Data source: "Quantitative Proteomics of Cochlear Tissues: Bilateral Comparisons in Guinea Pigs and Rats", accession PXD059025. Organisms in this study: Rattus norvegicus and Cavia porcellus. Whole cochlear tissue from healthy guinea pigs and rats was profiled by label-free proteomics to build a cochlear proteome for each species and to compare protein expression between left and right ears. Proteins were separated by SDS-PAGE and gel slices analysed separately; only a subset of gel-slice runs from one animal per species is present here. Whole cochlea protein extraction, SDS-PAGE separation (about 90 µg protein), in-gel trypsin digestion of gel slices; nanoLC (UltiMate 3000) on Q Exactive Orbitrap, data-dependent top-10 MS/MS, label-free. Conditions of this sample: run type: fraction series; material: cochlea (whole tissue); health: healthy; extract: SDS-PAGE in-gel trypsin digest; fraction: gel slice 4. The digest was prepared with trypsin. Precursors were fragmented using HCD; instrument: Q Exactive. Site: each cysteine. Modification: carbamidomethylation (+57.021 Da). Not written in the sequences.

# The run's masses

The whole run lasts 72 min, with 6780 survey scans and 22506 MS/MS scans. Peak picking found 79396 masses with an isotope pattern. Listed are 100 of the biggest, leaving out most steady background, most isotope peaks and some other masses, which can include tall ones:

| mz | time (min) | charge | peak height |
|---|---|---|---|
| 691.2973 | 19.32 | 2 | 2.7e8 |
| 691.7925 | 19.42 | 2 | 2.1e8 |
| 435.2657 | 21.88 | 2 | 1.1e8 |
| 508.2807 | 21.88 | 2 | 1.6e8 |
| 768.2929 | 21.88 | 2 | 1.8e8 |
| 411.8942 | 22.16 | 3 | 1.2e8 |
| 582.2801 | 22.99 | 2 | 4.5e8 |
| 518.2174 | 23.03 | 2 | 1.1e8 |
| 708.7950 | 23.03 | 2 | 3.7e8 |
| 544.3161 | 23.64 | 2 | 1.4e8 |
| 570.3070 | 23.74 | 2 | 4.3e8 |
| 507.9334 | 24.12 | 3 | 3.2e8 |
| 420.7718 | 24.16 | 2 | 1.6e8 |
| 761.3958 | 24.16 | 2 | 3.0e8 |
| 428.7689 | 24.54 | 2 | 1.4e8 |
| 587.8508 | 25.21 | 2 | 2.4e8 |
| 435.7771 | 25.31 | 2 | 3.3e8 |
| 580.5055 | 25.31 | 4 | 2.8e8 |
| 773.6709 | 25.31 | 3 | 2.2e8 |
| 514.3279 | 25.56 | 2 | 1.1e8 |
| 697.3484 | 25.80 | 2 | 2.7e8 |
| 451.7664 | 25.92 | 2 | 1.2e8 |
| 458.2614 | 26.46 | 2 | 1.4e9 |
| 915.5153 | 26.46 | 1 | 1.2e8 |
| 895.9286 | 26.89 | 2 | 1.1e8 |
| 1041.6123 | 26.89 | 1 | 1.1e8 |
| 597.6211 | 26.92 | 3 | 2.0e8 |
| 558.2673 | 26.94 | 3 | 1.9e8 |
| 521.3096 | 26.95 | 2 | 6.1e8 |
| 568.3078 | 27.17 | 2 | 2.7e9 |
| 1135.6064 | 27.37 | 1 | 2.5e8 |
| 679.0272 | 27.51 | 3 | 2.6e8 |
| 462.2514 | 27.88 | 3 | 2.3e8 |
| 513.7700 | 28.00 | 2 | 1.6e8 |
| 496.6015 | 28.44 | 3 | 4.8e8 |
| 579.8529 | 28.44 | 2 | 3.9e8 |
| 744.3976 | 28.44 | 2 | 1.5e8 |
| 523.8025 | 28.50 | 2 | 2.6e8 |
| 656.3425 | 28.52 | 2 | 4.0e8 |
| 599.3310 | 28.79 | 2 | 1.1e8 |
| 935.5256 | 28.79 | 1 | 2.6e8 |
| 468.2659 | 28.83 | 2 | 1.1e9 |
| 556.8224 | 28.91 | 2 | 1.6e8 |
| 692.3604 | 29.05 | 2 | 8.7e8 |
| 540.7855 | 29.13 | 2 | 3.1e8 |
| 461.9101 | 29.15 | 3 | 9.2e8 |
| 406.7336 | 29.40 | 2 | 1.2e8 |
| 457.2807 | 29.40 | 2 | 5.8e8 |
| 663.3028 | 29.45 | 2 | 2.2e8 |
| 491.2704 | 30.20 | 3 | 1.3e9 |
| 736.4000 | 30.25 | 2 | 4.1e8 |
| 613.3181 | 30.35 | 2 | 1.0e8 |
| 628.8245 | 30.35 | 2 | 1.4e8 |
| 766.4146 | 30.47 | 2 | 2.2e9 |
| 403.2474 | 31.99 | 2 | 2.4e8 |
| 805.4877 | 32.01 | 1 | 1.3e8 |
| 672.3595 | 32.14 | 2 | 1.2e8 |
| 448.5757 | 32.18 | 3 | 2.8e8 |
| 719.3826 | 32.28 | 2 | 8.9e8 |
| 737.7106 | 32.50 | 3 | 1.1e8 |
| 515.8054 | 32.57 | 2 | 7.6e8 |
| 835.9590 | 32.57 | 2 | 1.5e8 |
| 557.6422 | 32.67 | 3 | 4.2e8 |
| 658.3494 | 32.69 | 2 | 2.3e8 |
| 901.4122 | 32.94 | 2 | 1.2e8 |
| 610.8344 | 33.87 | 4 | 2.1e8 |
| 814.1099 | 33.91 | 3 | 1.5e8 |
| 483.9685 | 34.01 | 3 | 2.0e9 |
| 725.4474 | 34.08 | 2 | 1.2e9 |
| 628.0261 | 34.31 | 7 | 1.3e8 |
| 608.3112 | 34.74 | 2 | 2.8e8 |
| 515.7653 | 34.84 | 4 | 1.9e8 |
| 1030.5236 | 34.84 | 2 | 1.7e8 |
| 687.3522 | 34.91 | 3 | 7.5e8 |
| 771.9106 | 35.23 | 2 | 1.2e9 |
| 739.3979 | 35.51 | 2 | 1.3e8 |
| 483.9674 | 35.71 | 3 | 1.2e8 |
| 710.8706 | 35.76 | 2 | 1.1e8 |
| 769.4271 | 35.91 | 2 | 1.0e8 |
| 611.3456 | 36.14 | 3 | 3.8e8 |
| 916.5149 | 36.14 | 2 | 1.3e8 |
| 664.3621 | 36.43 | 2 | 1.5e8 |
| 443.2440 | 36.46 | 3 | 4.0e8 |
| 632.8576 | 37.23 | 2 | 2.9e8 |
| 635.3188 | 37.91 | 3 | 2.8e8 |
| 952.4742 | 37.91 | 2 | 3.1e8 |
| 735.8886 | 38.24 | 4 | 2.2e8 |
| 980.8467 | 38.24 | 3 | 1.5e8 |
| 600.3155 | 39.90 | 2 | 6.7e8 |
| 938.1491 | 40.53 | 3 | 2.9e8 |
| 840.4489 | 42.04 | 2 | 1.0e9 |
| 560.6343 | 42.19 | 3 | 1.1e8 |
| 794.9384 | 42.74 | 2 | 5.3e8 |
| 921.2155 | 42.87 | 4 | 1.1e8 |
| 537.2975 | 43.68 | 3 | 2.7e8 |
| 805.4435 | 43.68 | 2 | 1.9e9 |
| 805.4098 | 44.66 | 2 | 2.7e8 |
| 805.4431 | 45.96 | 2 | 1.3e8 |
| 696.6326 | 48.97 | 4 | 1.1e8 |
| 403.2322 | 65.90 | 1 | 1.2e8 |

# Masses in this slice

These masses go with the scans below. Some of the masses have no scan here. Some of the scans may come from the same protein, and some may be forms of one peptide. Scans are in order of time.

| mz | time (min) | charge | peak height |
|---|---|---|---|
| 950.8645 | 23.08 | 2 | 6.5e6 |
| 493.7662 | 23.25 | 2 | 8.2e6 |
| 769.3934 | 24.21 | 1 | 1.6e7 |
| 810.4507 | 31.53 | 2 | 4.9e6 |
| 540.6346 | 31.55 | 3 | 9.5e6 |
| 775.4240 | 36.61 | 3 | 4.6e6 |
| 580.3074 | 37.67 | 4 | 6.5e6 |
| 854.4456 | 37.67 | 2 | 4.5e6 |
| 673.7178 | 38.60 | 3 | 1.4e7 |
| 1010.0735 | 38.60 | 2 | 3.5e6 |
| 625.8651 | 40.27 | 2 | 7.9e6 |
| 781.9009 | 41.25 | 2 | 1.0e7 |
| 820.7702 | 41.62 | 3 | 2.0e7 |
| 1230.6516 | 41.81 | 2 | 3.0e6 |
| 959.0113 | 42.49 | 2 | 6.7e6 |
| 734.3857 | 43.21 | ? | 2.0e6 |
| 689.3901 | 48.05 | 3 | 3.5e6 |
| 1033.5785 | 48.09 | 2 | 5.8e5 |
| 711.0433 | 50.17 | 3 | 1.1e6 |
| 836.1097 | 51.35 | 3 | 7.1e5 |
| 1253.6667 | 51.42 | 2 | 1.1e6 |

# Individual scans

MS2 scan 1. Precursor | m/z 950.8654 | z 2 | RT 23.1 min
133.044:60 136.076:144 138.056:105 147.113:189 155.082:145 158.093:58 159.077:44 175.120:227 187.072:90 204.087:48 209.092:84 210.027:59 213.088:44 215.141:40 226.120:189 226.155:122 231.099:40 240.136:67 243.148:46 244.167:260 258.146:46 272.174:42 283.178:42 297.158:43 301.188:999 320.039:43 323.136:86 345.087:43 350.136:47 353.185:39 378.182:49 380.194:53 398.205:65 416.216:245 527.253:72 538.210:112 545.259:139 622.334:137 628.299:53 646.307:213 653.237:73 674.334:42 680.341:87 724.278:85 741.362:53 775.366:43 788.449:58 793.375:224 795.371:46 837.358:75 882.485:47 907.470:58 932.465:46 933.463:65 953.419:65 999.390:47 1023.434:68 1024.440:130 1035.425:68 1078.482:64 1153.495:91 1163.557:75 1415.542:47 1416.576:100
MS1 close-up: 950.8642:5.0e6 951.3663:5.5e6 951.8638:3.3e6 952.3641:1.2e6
Sequence: no reliable match

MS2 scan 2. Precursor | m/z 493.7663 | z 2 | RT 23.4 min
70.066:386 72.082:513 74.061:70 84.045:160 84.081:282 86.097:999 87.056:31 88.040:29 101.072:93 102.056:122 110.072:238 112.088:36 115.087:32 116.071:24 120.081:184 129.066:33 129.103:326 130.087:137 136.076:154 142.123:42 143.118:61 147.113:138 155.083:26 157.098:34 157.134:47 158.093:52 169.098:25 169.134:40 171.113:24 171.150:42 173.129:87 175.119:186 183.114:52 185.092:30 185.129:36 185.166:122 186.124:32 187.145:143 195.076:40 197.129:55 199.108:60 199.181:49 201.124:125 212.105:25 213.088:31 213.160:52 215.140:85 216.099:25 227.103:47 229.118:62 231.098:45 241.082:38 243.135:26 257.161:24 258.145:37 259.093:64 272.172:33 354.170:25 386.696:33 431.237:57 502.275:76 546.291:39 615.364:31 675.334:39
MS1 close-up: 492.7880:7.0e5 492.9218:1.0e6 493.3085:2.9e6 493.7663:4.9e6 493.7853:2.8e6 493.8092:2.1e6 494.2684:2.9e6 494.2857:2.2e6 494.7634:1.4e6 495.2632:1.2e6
Sequence: EELLAAAGGR
Certainty: 75%
Other candidates: LTPEEIER (confidence 5%)
More than one peptide fits the precursor and some of the fragments.
Protein: Solute carrier family 3 member 2 (SLC3A2, H0VN31), if the peptide is right
Interpreted peaks (first sequence):
84.045  Imm-E-H2O
86.097  Imm-L/I
102.056  a1
112.088  Imm-R-NH3
158.093  y1-NH3
175.119  y1
231.098  a2
241.082  b2-H2O
259.093  b2
354.170  b3-H2O
431.237  y5
502.275  y6
615.364  y7

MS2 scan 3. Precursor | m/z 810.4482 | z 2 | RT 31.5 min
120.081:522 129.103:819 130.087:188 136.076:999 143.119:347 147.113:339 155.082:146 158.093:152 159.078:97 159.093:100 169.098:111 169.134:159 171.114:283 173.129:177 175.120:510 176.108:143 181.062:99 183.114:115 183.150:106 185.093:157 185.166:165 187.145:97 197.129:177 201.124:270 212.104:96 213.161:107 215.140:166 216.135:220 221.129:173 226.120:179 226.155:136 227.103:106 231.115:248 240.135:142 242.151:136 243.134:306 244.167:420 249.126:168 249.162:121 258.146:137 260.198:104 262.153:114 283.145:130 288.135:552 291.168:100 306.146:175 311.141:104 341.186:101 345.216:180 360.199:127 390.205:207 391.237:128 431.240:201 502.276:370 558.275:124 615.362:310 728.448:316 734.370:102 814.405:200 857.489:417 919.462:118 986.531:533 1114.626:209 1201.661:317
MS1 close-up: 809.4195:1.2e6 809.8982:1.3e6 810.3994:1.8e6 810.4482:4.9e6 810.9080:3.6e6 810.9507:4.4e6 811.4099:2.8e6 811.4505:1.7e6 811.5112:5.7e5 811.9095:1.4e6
Sequence: FTGLSKEELLAAAGGR
Certainty: 99%
Other candidates: none
Protein: Solute carrier family 3 member 2 (SLC3A2, H0VN31)
Interpreted peaks:
120.081  Imm-F
158.093  y1-NH3
175.120  y1
221.129  a2
231.115  b2-H2O
240.135  GLS-H2O internal
249.126  b2
258.146  GLS internal
288.135  b3-H2O
306.146  b3
360.199  y4
431.240  y5
502.276  y6
615.362  y7
728.448  y8
857.489  y9
986.531  y10
1114.626  y11
1201.661  y12

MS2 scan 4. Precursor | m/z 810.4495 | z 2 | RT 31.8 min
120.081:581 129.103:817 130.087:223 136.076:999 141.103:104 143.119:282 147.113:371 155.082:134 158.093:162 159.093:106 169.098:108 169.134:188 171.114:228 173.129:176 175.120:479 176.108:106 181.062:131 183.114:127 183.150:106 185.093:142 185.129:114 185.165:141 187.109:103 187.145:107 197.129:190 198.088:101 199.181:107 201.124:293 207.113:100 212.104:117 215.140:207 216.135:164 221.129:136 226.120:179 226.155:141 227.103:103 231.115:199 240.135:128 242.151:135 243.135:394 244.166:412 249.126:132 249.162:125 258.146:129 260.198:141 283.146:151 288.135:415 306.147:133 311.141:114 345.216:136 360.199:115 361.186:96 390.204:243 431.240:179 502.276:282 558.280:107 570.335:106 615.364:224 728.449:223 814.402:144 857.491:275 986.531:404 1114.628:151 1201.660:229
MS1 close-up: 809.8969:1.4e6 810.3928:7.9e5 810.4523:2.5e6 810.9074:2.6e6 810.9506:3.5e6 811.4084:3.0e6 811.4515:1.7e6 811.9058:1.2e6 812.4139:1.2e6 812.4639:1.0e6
Same precursor as scan 3 and at about the same time. Recurring here: that scan's y5, y6, y7, y8, y9, y10, y11 and y12.
Sequence: FTGLSKEELLAAAGGR
Certainty: 99%
Other candidates: none
Protein: Solute carrier family 3 member 2 (SLC3A2, H0VN31)
Interpreted peaks:
120.081  Imm-F
158.093  y1-NH3
175.120  y1
221.129  a2
231.115  b2-H2O
240.135  GLS-H2O internal
249.126  b2
258.146  GLS internal
288.135  b3-H2O
306.147  b3
360.199  y4
431.240  y5
502.276  y6
615.364  y7
728.449  y8
857.491  y9
986.531  y10
1114.628  y11
1201.660  y12

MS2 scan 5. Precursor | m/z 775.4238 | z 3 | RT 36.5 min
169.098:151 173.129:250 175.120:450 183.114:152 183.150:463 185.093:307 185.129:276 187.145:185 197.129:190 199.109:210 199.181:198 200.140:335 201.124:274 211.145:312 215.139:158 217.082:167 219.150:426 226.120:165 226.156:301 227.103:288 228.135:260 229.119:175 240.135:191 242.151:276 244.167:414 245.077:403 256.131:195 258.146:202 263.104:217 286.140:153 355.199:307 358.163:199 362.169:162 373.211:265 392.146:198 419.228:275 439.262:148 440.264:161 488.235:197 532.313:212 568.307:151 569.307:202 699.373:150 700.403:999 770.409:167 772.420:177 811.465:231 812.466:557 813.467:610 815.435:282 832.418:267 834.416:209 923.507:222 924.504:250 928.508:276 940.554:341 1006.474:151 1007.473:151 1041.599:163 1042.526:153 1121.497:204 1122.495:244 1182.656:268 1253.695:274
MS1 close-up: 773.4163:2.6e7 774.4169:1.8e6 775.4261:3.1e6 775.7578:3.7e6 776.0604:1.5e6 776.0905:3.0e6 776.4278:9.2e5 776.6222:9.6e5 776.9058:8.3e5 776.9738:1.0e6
Sequence: NLKDDLAGTNLQLIDPALGSQK
Certainty: 90%
Other candidates: none
Protein: Solute carrier family 3 member 2 (SLC3A2, H0VN31)
Interpreted peaks:
200.140  a2
228.135  b2
242.151  LAG internal
258.146  y2-NH3
419.228  y4
532.313  y5
569.307  b11-H2O^2
699.373  b6
700.403  y7
770.409  b7
815.435  y8
928.508  y9
1041.599  y10
1042.526  b10

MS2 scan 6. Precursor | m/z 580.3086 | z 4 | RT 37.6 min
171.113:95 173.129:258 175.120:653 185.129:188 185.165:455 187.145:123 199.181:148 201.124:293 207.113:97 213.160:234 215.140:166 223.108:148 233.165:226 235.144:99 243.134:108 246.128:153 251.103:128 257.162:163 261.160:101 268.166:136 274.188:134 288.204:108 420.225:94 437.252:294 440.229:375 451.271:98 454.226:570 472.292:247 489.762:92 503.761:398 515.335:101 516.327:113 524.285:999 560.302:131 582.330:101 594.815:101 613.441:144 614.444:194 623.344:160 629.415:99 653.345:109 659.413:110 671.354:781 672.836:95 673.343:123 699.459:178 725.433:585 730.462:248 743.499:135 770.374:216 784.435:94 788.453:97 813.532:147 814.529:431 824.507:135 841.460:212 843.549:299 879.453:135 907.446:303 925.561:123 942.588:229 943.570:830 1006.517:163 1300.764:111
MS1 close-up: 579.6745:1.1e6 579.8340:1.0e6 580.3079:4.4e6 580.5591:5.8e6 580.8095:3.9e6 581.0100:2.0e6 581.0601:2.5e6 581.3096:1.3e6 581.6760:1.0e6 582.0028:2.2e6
Sequence: SLLHGDFHVLSSSPGLFSYVR
Certainty: 99%
Other candidates: none
Protein: Solute carrier family 3 member 2 (SLC3A2, H0VN31)
Interpreted peaks:
171.113  GL internal
173.129  a2
175.120  y1
185.165  VL-CO internal
201.124  b2
213.160  VL internal
223.108  SY-CO internal
233.165  LF-CO internal
251.103  SY internal
257.162  y2-NH3
261.160  LF internal
268.166  PGL internal
274.188  y2
420.225  y3-NH3
437.252  y3
451.271  b4
454.226  b8^2
503.761  b9^2
524.285  y4
560.302  b10^2
594.815  b11-H2O^2
653.345  y5-H2O
671.354  y5
784.435  y6
841.460  y7
879.453  a8
907.446  b8
1006.517  b9

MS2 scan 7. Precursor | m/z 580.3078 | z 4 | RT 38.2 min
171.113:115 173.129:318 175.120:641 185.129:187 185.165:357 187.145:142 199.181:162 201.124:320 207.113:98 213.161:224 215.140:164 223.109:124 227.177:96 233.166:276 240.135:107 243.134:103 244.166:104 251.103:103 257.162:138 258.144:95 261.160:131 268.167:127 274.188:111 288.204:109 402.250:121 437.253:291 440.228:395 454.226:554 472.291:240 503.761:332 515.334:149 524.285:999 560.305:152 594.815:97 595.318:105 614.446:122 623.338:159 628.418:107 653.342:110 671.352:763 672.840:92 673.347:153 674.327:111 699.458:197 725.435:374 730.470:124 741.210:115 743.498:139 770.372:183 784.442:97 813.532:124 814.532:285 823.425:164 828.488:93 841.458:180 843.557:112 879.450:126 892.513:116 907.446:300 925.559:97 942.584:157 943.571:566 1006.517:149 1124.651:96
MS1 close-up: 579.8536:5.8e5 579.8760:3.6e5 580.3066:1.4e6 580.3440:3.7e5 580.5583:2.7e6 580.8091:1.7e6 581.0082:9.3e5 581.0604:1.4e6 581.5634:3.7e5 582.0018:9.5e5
Same precursor as scan 6. Recurring here: that scan's b10^2, y1, y2, y3, y4, y5, y6 and y7.
Sequence: SLLHGDFHVLSSSPGLFSYVR
Certainty: 99%
Other candidates: none
Protein: Solute carrier family 3 member 2 (SLC3A2, H0VN31)
Interpreted peaks:
171.113  GL internal
173.129  a2
175.120  y1
185.165  VL-CO internal
199.181  LL-CO internal
201.124  b2
213.161  VL internal
223.109  SY-CO internal
227.177  LL internal
233.166  LF-CO internal
251.103  SY internal
257.162  y2-NH3
261.160  LF internal
268.167  PGL internal
274.188  y2
437.253  y3
454.226  b8^2
503.761  b9^2
524.285  y4
560.305  b10^2
594.815  b11-H2O^2
595.318  b11-H2O^2 M+1
653.342  y5-H2O
671.352  y5
784.442  y6
841.458  y7
879.450  a8
907.446  b8
1006.517  b9

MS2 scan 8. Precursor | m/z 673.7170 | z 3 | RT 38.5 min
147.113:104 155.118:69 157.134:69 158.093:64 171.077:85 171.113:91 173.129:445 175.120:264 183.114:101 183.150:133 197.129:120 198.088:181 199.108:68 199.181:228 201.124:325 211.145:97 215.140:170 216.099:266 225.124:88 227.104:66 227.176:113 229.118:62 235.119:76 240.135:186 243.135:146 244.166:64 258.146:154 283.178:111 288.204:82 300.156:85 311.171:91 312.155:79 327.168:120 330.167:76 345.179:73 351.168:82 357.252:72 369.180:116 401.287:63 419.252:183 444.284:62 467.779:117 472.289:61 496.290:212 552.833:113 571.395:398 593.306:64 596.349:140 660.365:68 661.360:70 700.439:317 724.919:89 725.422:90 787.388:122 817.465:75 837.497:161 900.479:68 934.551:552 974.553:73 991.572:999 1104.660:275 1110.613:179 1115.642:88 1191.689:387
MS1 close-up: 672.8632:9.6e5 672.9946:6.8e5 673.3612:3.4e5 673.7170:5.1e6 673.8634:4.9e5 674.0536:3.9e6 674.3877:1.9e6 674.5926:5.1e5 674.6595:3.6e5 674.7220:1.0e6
Sequence: GASLELGSLSLGPHEGLLLR
Certainty: 99%
Other candidates: none
Protein: Solute carrier family 3 member 2 (SLC3A2, H0VN31)
Interpreted peaks:
158.093  y1-NH3
171.113  LG internal
173.129  SL-CO internal
175.120  y1
183.114  SL-H2O internal
198.088  b3-H2O
199.181  LL-CO internal
201.124  SL internal
215.140  LE-CO internal
216.099  b3
225.124  LE-H2O internal
227.176  LL internal
235.119  PH internal
240.135  LGS-H2O internal
243.135  LE internal
258.146  LGS internal
288.204  y2
300.156  ELG internal
311.171  b4-H2O
312.155  SLE-H2O internal
330.167  SLE internal
345.179  GSLS internal
401.287  y3
419.252  y7^2
467.779  y8^2
496.290  y9^2
552.833  y10^2
571.395  y5
596.349  y11^2
700.439  y6
724.919  y14^2
725.422  y14^2 M+1
837.497  y7
934.551  y8
974.553  y9-NH3
991.572  y9
1104.660  y10
1191.689  y11

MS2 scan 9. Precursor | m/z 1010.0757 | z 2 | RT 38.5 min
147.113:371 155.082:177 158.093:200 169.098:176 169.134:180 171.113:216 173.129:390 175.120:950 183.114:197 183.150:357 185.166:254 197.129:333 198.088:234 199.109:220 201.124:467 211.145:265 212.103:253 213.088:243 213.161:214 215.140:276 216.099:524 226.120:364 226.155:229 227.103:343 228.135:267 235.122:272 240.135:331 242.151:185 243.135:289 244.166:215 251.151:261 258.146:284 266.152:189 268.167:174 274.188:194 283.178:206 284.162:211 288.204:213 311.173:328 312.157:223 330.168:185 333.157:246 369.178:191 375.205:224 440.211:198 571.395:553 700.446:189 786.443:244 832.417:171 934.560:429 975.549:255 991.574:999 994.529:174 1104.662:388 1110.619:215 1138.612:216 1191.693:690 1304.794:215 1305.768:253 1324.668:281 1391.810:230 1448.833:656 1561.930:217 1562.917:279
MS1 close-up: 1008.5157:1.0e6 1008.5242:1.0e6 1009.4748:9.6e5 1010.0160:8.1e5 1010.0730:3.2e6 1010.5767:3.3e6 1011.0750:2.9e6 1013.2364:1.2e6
Same neutral mass as scan 8, in a different charge state and at about the same time. The peaks in common include that scan's y1, y2, y5, y6, y8, y9, y10 and y11.
Sequence: GASLELGSLSLGPHEGLLLR
Certainty: 99%
Other candidates: none
Protein: Solute carrier family 3 member 2 (SLC3A2, H0VN31)
Interpreted peaks:
158.093  y1-NH3
175.120  y1
198.088  b3-H2O
216.099  b3
240.135  LGS-H2O internal
258.146  LGS internal
268.167  LGP internal
288.204  y2
311.173  b4-H2O
312.157  SLE-H2O internal
330.168  SLE internal
440.211  b5-H2O
571.395  y5
700.446  y6
934.560  y8
991.574  y9
1104.662  y10
1191.693  y11
1304.794  y12
1391.810  y13
1448.833  y14
1561.930  y15

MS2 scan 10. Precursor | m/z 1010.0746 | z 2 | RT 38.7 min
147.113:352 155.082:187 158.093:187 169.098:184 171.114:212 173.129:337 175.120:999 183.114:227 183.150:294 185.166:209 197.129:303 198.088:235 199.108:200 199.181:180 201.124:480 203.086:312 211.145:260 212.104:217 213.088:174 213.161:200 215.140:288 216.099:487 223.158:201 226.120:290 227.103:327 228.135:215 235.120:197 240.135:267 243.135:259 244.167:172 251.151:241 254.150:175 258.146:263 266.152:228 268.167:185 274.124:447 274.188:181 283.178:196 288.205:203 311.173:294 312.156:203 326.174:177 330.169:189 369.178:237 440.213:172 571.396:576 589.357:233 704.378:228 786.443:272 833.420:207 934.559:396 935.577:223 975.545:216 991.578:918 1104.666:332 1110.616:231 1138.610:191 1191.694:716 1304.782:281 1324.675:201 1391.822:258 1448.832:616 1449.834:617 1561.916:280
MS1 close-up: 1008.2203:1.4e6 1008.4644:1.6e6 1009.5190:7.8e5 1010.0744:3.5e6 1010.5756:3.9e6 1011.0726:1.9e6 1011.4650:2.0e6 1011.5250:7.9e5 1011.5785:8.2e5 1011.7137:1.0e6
Same precursor as scan 9 and at about the same time. Shared peaks include scan 9's y8, y9, y10, y11, y12, y13, y14 and y15.
Sequence: GASLELGSLSLGPHEGLLLR
Certainty: 99%
Other candidates: none
Protein: Solute carrier family 3 member 2 (SLC3A2, H0VN31)
Interpreted peaks:
158.093  y1-NH3
175.120  y1
198.088  b3-H2O
216.099  b3
240.135  LGS-H2O internal
258.146  LGS internal
268.167  LGP internal
288.205  y2
311.173  b4-H2O
312.156  SLE-H2O internal
330.169  SLE internal
440.213  b5-H2O
571.396  y5
934.559  y8
991.578  y9
1104.666  y10
1191.694  y11
1304.782  y12
1391.822  y13
1448.832  y14
1449.834  y14 M+1
1561.916  y15

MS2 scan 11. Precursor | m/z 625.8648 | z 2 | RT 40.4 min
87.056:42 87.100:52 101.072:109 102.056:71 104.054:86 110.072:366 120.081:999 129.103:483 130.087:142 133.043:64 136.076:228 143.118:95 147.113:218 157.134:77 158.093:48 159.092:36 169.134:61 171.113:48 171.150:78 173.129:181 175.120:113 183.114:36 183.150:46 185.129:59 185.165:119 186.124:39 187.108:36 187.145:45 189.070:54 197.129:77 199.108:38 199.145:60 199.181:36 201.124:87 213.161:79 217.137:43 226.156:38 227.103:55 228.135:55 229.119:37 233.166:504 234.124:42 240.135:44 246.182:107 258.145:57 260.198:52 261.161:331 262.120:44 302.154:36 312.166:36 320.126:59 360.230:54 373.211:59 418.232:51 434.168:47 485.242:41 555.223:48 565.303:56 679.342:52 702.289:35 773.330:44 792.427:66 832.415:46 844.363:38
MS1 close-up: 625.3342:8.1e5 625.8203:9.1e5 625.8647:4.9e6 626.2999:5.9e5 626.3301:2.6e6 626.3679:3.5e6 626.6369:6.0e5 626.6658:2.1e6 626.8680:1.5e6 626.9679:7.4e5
Sequence: FLVVLNFGDVK
Certainty: 99%
Other candidates: none
Protein: Solute carrier family 3 member 2 (SLC3A2, H0VN31)
Interpreted peaks:
87.056  Imm-N
120.081  Imm-F
129.103  y1-H2O
130.087  y1-NH3
147.113  y1
233.166  a2
246.182  y2
261.161  b2
320.126  FGD internal
360.230  b3
418.232  y4
434.168  NFGD internal
565.303  y5
679.342  y6
792.427  y7

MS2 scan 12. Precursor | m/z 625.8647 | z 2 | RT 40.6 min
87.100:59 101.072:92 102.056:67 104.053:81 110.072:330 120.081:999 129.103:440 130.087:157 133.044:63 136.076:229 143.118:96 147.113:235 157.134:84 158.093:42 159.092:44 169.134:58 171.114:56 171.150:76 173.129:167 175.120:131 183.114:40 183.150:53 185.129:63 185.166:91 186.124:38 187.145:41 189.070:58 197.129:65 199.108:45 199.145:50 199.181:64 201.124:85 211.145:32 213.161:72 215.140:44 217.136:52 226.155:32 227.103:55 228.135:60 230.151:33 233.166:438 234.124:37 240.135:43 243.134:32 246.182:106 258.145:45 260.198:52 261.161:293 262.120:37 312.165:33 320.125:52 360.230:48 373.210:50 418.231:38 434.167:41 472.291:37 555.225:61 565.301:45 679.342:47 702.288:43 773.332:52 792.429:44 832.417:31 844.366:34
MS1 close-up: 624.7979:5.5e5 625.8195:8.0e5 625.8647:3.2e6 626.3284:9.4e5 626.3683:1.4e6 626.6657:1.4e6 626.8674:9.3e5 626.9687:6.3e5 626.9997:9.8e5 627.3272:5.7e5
The same precursor as scan 11 and at about the same time. Shared peaks include that scan's b2, b3, y1, y2, y4, y5, y6 and y7.
Sequence: FLVVLNFGDVK
Certainty: 99%
Other candidates: none
Protein: Solute carrier family 3 member 2 (SLC3A2, H0VN31)
Interpreted peaks:
120.081  Imm-F
129.103  y1-H2O
130.087  y1-NH3
147.113  y1
233.166  a2
246.182  y2
261.161  b2
320.125  FGD internal
360.230  b3
418.231  y4
434.167  NFGD internal
565.301  y5
679.342  y6
792.429  y7

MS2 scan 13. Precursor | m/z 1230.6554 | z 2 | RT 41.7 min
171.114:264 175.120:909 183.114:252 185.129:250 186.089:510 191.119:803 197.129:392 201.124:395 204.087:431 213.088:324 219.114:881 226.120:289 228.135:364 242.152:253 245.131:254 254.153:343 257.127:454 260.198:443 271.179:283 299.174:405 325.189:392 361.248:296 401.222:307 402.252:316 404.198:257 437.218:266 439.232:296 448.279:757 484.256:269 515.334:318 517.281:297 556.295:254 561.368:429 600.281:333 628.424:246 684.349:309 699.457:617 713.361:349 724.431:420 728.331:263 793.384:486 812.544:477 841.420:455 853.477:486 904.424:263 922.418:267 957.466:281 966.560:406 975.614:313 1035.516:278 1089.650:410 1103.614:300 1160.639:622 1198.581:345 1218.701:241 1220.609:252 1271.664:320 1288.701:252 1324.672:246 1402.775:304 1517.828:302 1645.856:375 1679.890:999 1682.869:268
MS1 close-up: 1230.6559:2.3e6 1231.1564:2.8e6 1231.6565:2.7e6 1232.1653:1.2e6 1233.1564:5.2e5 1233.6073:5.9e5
Sequence: AFLGGAGQLEDLQGHLEYLSTLK
Certainty: 99%
Other candidates: none
Protein: Solute carrier family 3 member 2 (SLC3A2, H0VN31)
Interpreted peaks:
186.089  GGA internal
191.119  a2
219.114  b2
228.135  LGG internal
257.127  AGQ internal
260.198  y2
299.174  GQL internal
361.248  y3
437.218  GHLE internal
448.279  y4
517.281  b6
556.295  b7-H2O
561.368  y5
684.349  b8-H2O
724.431  y6
853.477  y7
966.560  y8
1103.614  y9
1160.639  y10
1271.664  y11-NH3
1288.701  y11
1645.856  y14

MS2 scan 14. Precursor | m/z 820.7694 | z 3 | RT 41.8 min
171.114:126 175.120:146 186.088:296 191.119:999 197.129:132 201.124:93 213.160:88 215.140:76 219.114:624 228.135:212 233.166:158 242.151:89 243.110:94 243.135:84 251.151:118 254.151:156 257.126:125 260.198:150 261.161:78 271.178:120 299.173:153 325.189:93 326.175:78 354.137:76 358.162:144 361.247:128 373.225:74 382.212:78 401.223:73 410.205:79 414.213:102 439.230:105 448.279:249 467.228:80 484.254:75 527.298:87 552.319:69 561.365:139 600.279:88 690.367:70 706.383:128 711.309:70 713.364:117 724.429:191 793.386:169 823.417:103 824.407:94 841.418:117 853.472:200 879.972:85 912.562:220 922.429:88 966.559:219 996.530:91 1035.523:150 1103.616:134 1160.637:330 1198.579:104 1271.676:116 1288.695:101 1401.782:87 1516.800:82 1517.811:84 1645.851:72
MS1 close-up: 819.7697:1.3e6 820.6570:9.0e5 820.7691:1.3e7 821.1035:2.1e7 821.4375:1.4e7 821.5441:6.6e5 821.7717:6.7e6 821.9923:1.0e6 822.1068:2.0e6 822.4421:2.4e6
The same neutral mass as scan 13, in a different charge state and at about the same time. Shared peaks include that scan's y5, y6, y7, y8, y9, y10, y11 and y14.
Sequence: AFLGGAGQLEDLQGHLEYLSTLK
Certainty: 99%
Other candidates: none
Protein: Solute carrier family 3 member 2 (SLC3A2, H0VN31)
Interpreted peaks:
171.114  LG internal
186.088  GQ internal
191.119  a2
197.129  TL-H2O internal
201.124  LS internal
215.140  TL internal
219.114  b2
228.135  LGG internal
233.166  FL-CO internal
242.151  QL internal
243.110  GGAG internal
243.135  LE internal
251.151  HL internal
257.126  AGQ internal
260.198  y2
261.161  FL internal
299.173  GQL internal
358.162  LED internal
361.247  y3
448.279  y4
561.365  y5
724.429  y6
853.472  y7
879.972  y15^2
966.559  y8
1103.616  y9
1160.637  y10
1271.676  y11-NH3
1288.695  y11
1401.782  y12
1516.800  y13
1517.811  y13 M+1
1645.851  y14

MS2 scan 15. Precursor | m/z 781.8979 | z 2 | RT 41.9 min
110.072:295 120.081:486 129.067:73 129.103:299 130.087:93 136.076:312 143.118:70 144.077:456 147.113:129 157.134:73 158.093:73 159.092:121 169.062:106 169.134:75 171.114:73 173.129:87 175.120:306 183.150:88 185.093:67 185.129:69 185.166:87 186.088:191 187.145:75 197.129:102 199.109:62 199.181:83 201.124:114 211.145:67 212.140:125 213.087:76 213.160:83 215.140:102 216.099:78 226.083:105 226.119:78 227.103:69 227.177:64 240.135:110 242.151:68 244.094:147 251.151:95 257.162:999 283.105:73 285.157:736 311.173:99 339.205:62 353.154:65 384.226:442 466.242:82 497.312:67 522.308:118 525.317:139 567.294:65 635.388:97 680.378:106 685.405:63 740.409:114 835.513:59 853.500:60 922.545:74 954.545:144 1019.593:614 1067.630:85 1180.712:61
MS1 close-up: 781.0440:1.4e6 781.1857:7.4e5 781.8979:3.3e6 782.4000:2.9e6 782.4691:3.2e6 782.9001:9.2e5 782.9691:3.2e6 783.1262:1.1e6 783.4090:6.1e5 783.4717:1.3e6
Sequence: GQNEDPSSLLSLFR
Certainty: 99%
Other candidates: none
Protein: Solute carrier family 3 member 2 (SLC3A2, H0VN31)
Interpreted peaks:
120.081  Imm-F
158.093  a2
169.062  b2-NH3
175.120  y1
186.088  b2
283.105  b3-NH3
522.308  y4
635.388  y5
835.513  y7
922.545  y8
1019.593  y9

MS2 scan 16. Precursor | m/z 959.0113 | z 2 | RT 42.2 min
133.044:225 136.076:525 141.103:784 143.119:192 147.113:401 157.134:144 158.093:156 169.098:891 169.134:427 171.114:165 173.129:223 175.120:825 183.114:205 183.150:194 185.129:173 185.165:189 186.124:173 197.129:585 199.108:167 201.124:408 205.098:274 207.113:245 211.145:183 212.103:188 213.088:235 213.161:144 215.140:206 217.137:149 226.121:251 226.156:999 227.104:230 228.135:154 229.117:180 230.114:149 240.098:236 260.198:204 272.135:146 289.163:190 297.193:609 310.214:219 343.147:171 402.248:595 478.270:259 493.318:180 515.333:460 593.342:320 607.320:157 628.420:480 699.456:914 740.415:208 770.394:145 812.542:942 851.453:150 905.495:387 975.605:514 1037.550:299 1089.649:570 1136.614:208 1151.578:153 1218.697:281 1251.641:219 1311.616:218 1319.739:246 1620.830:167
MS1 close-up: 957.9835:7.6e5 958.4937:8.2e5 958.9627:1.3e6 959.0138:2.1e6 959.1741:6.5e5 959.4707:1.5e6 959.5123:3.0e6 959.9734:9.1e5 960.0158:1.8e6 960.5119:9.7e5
Sequence: unassigned

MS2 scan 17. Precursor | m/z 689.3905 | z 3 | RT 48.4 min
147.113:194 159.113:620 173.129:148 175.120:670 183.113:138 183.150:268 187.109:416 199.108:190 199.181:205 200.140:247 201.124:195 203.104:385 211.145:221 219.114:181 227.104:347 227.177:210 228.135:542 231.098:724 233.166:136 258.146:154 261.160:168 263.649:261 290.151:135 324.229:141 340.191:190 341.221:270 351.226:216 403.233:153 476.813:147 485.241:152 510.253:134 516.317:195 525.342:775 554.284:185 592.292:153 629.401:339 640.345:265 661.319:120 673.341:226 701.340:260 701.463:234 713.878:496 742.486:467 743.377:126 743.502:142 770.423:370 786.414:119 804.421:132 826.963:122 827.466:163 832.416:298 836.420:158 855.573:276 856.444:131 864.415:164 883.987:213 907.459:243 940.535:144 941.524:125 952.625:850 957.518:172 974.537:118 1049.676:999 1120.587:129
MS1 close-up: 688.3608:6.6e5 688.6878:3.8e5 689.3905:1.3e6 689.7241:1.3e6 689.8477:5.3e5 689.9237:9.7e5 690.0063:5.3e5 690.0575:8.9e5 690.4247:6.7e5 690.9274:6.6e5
Sequence: SVINLLFAAYTGDVSALRR
Certainty: 99%
Other candidates: none
Protein: Glutaminase kidney isoform, mitochondrial (Gls, P13264, Rattus norvegicus)
Interpreted peaks:
159.113  a2
175.120  y1
187.109  b2
258.146  VSA internal
290.151  FAA internal
341.221  INL internal
351.226  y6^2
403.233  LFAA internal
640.345  y12^2
713.878  y13^2
770.423  y14^2
826.963  y15^2
827.466  y15^2 M+1
883.987  y16^2
940.535  y17^2
957.518  y9-NH3
974.537  y9
1120.587  y10-NH3

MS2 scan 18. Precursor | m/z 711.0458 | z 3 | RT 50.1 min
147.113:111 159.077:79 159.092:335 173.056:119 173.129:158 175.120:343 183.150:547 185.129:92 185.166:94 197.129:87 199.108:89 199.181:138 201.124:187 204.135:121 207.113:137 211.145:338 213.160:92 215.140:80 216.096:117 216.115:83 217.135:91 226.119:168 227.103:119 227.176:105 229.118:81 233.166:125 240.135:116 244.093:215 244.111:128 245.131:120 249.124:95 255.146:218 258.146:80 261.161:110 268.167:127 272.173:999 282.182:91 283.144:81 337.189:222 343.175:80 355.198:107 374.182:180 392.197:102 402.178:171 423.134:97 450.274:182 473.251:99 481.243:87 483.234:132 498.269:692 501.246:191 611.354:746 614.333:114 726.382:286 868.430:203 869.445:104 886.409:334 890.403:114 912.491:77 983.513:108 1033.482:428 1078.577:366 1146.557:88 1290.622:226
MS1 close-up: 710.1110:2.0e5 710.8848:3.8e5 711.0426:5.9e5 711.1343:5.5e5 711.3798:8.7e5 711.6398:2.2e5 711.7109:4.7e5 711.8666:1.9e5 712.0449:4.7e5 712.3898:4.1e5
Sequence: IQVNREEMERMSVLLGAR
Certainty: 35%
Other candidates: none
Protein: DNA polymerase nu (POLN, H0UWQ7), if the peptide is right
Interpreted peaks:
175.120  y1
611.354  b5
869.445  b7

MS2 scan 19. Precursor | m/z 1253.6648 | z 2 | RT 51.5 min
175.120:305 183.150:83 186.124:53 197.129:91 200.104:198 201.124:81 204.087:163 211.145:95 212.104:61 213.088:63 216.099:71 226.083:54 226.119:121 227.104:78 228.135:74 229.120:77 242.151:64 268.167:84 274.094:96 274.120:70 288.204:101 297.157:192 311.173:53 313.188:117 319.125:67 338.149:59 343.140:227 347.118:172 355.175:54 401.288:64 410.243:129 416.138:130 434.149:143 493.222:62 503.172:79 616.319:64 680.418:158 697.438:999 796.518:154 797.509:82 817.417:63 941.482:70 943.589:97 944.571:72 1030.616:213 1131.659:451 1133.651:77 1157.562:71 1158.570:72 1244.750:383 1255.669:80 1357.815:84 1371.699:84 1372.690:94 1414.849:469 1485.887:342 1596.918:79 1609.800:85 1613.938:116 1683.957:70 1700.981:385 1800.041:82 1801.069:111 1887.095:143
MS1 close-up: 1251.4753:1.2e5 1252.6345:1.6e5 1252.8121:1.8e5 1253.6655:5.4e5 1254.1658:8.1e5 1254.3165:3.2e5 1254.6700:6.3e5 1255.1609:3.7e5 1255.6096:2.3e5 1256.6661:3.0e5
Sequence: WCSWSVSQAGLLTSFVPAQLLR
Certainty: 99%
Other candidates: none
Protein: Solute carrier family 3 member 2 (SLC3A2, H0VN31)
Interpreted peaks:
175.120  y1
197.129  VP internal
200.104  QA internal
216.099  SQ internal
242.151  QL internal
268.167  VPA internal
274.120  SW internal
288.204  y2
297.157  PAQ internal
313.188  AQL internal
319.125  a2
347.118  b2
401.288  y3
410.243  PAQL internal
416.138  b3-H2O
434.149  b3
680.418  y6-NH3
697.438  y6
796.518  y7
943.589  y8
1030.616  y9
1131.659  y10
1244.750  y11
1357.815  y12
1414.849  y13
1485.887  y14
1596.918  y15-NH3
1613.938  y15
1683.957  y16-NH3
1700.981  y16
1800.041  y17
1887.095  y18

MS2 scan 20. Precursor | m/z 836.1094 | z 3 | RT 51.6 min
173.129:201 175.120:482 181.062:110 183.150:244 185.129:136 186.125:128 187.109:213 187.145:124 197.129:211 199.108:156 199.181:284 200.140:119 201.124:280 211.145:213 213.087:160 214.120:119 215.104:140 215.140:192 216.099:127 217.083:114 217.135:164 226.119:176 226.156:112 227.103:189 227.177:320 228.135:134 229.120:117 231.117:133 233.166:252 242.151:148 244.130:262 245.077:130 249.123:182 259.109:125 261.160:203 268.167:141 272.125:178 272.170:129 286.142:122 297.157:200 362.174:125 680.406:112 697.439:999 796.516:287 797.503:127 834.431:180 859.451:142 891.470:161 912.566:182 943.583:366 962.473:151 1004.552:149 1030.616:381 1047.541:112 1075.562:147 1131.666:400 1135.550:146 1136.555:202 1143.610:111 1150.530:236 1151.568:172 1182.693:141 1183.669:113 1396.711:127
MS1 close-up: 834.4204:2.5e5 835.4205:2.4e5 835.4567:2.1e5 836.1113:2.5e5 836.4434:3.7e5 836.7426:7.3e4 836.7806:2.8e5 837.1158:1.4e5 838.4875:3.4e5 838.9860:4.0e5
The same neutral mass as scan 19, at another charge and at about the same time. Recurring here: scan 19's y1, y6, y7, y8, y9 and y10.
Sequence: WCSWSVSQAGLLTSFVPAQLLR
Certainty: 90%
Other candidates: none
Protein: Solute carrier family 3 member 2 (SLC3A2, H0VN31)
Interpreted peaks:
175.120  y1
242.151  AGL internal
268.167  VPA internal
297.157  PAQ internal
697.439  y6
796.516  y7
943.583  y8
1030.616  y9
1131.666  y10

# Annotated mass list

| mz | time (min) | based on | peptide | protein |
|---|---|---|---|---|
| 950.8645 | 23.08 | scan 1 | unknown | - |
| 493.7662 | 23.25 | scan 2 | EELLAAAGGR (uncertain) | SLC3A2, if the peptide is right |
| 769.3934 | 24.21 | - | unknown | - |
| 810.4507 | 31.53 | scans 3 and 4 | FTGLSKEELLAAAGGR | SLC3A2 |
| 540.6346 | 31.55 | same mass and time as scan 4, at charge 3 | FTGLSKEELLAAAGGR | SLC3A2 |
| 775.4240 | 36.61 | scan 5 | NLKDDLAGTNLQLIDPALGSQK | SLC3A2 |
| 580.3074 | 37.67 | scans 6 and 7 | SLLHGDFHVLSSSPGLFSYVR | SLC3A2 |
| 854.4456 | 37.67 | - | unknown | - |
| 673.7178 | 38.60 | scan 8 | GASLELGSLSLGPHEGLLLR | SLC3A2 |
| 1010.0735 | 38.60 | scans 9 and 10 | GASLELGSLSLGPHEGLLLR | SLC3A2 |
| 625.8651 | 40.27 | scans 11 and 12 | FLVVLNFGDVK | SLC3A2 |
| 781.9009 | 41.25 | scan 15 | GQNEDPSSLLSLFR | SLC3A2 |
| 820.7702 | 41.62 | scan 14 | AFLGGAGQLEDLQGHLEYLSTLK | SLC3A2 |
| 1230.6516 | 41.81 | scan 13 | AFLGGAGQLEDLQGHLEYLSTLK | SLC3A2 |
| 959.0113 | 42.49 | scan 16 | unknown | - |
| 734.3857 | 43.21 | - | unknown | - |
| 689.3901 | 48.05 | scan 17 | SVINLLFAAYTGDVSALRR | Gls |
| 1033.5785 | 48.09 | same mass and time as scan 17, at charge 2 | SVINLLFAAYTGDVSALRR | Gls |
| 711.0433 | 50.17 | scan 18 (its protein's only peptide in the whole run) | IQVNREEMERMSVLLGAR (only a guess) | POLN, if the peptide is right (rests on one peptide) |
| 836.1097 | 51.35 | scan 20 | WCSWSVSQAGLLTSFVPAQLLR | SLC3A2 |
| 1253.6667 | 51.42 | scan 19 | WCSWSVSQAGLLTSFVPAQLLR | SLC3A2 |

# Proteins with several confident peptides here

- Scans 3, 4, 5, 6, 7, 8, 9, 10, 11, 12, 13, 14, 15, 19 and 20: 8 peptides of Solute carrier family 3 member 2 (SLC3A2, H0VN31). These scans cover residues 86-101, 157-179, 191-212, 355-376, 436-449, 460-480, 488-498 and 531-550 of its 555 residues. Scan 2 may belong here too.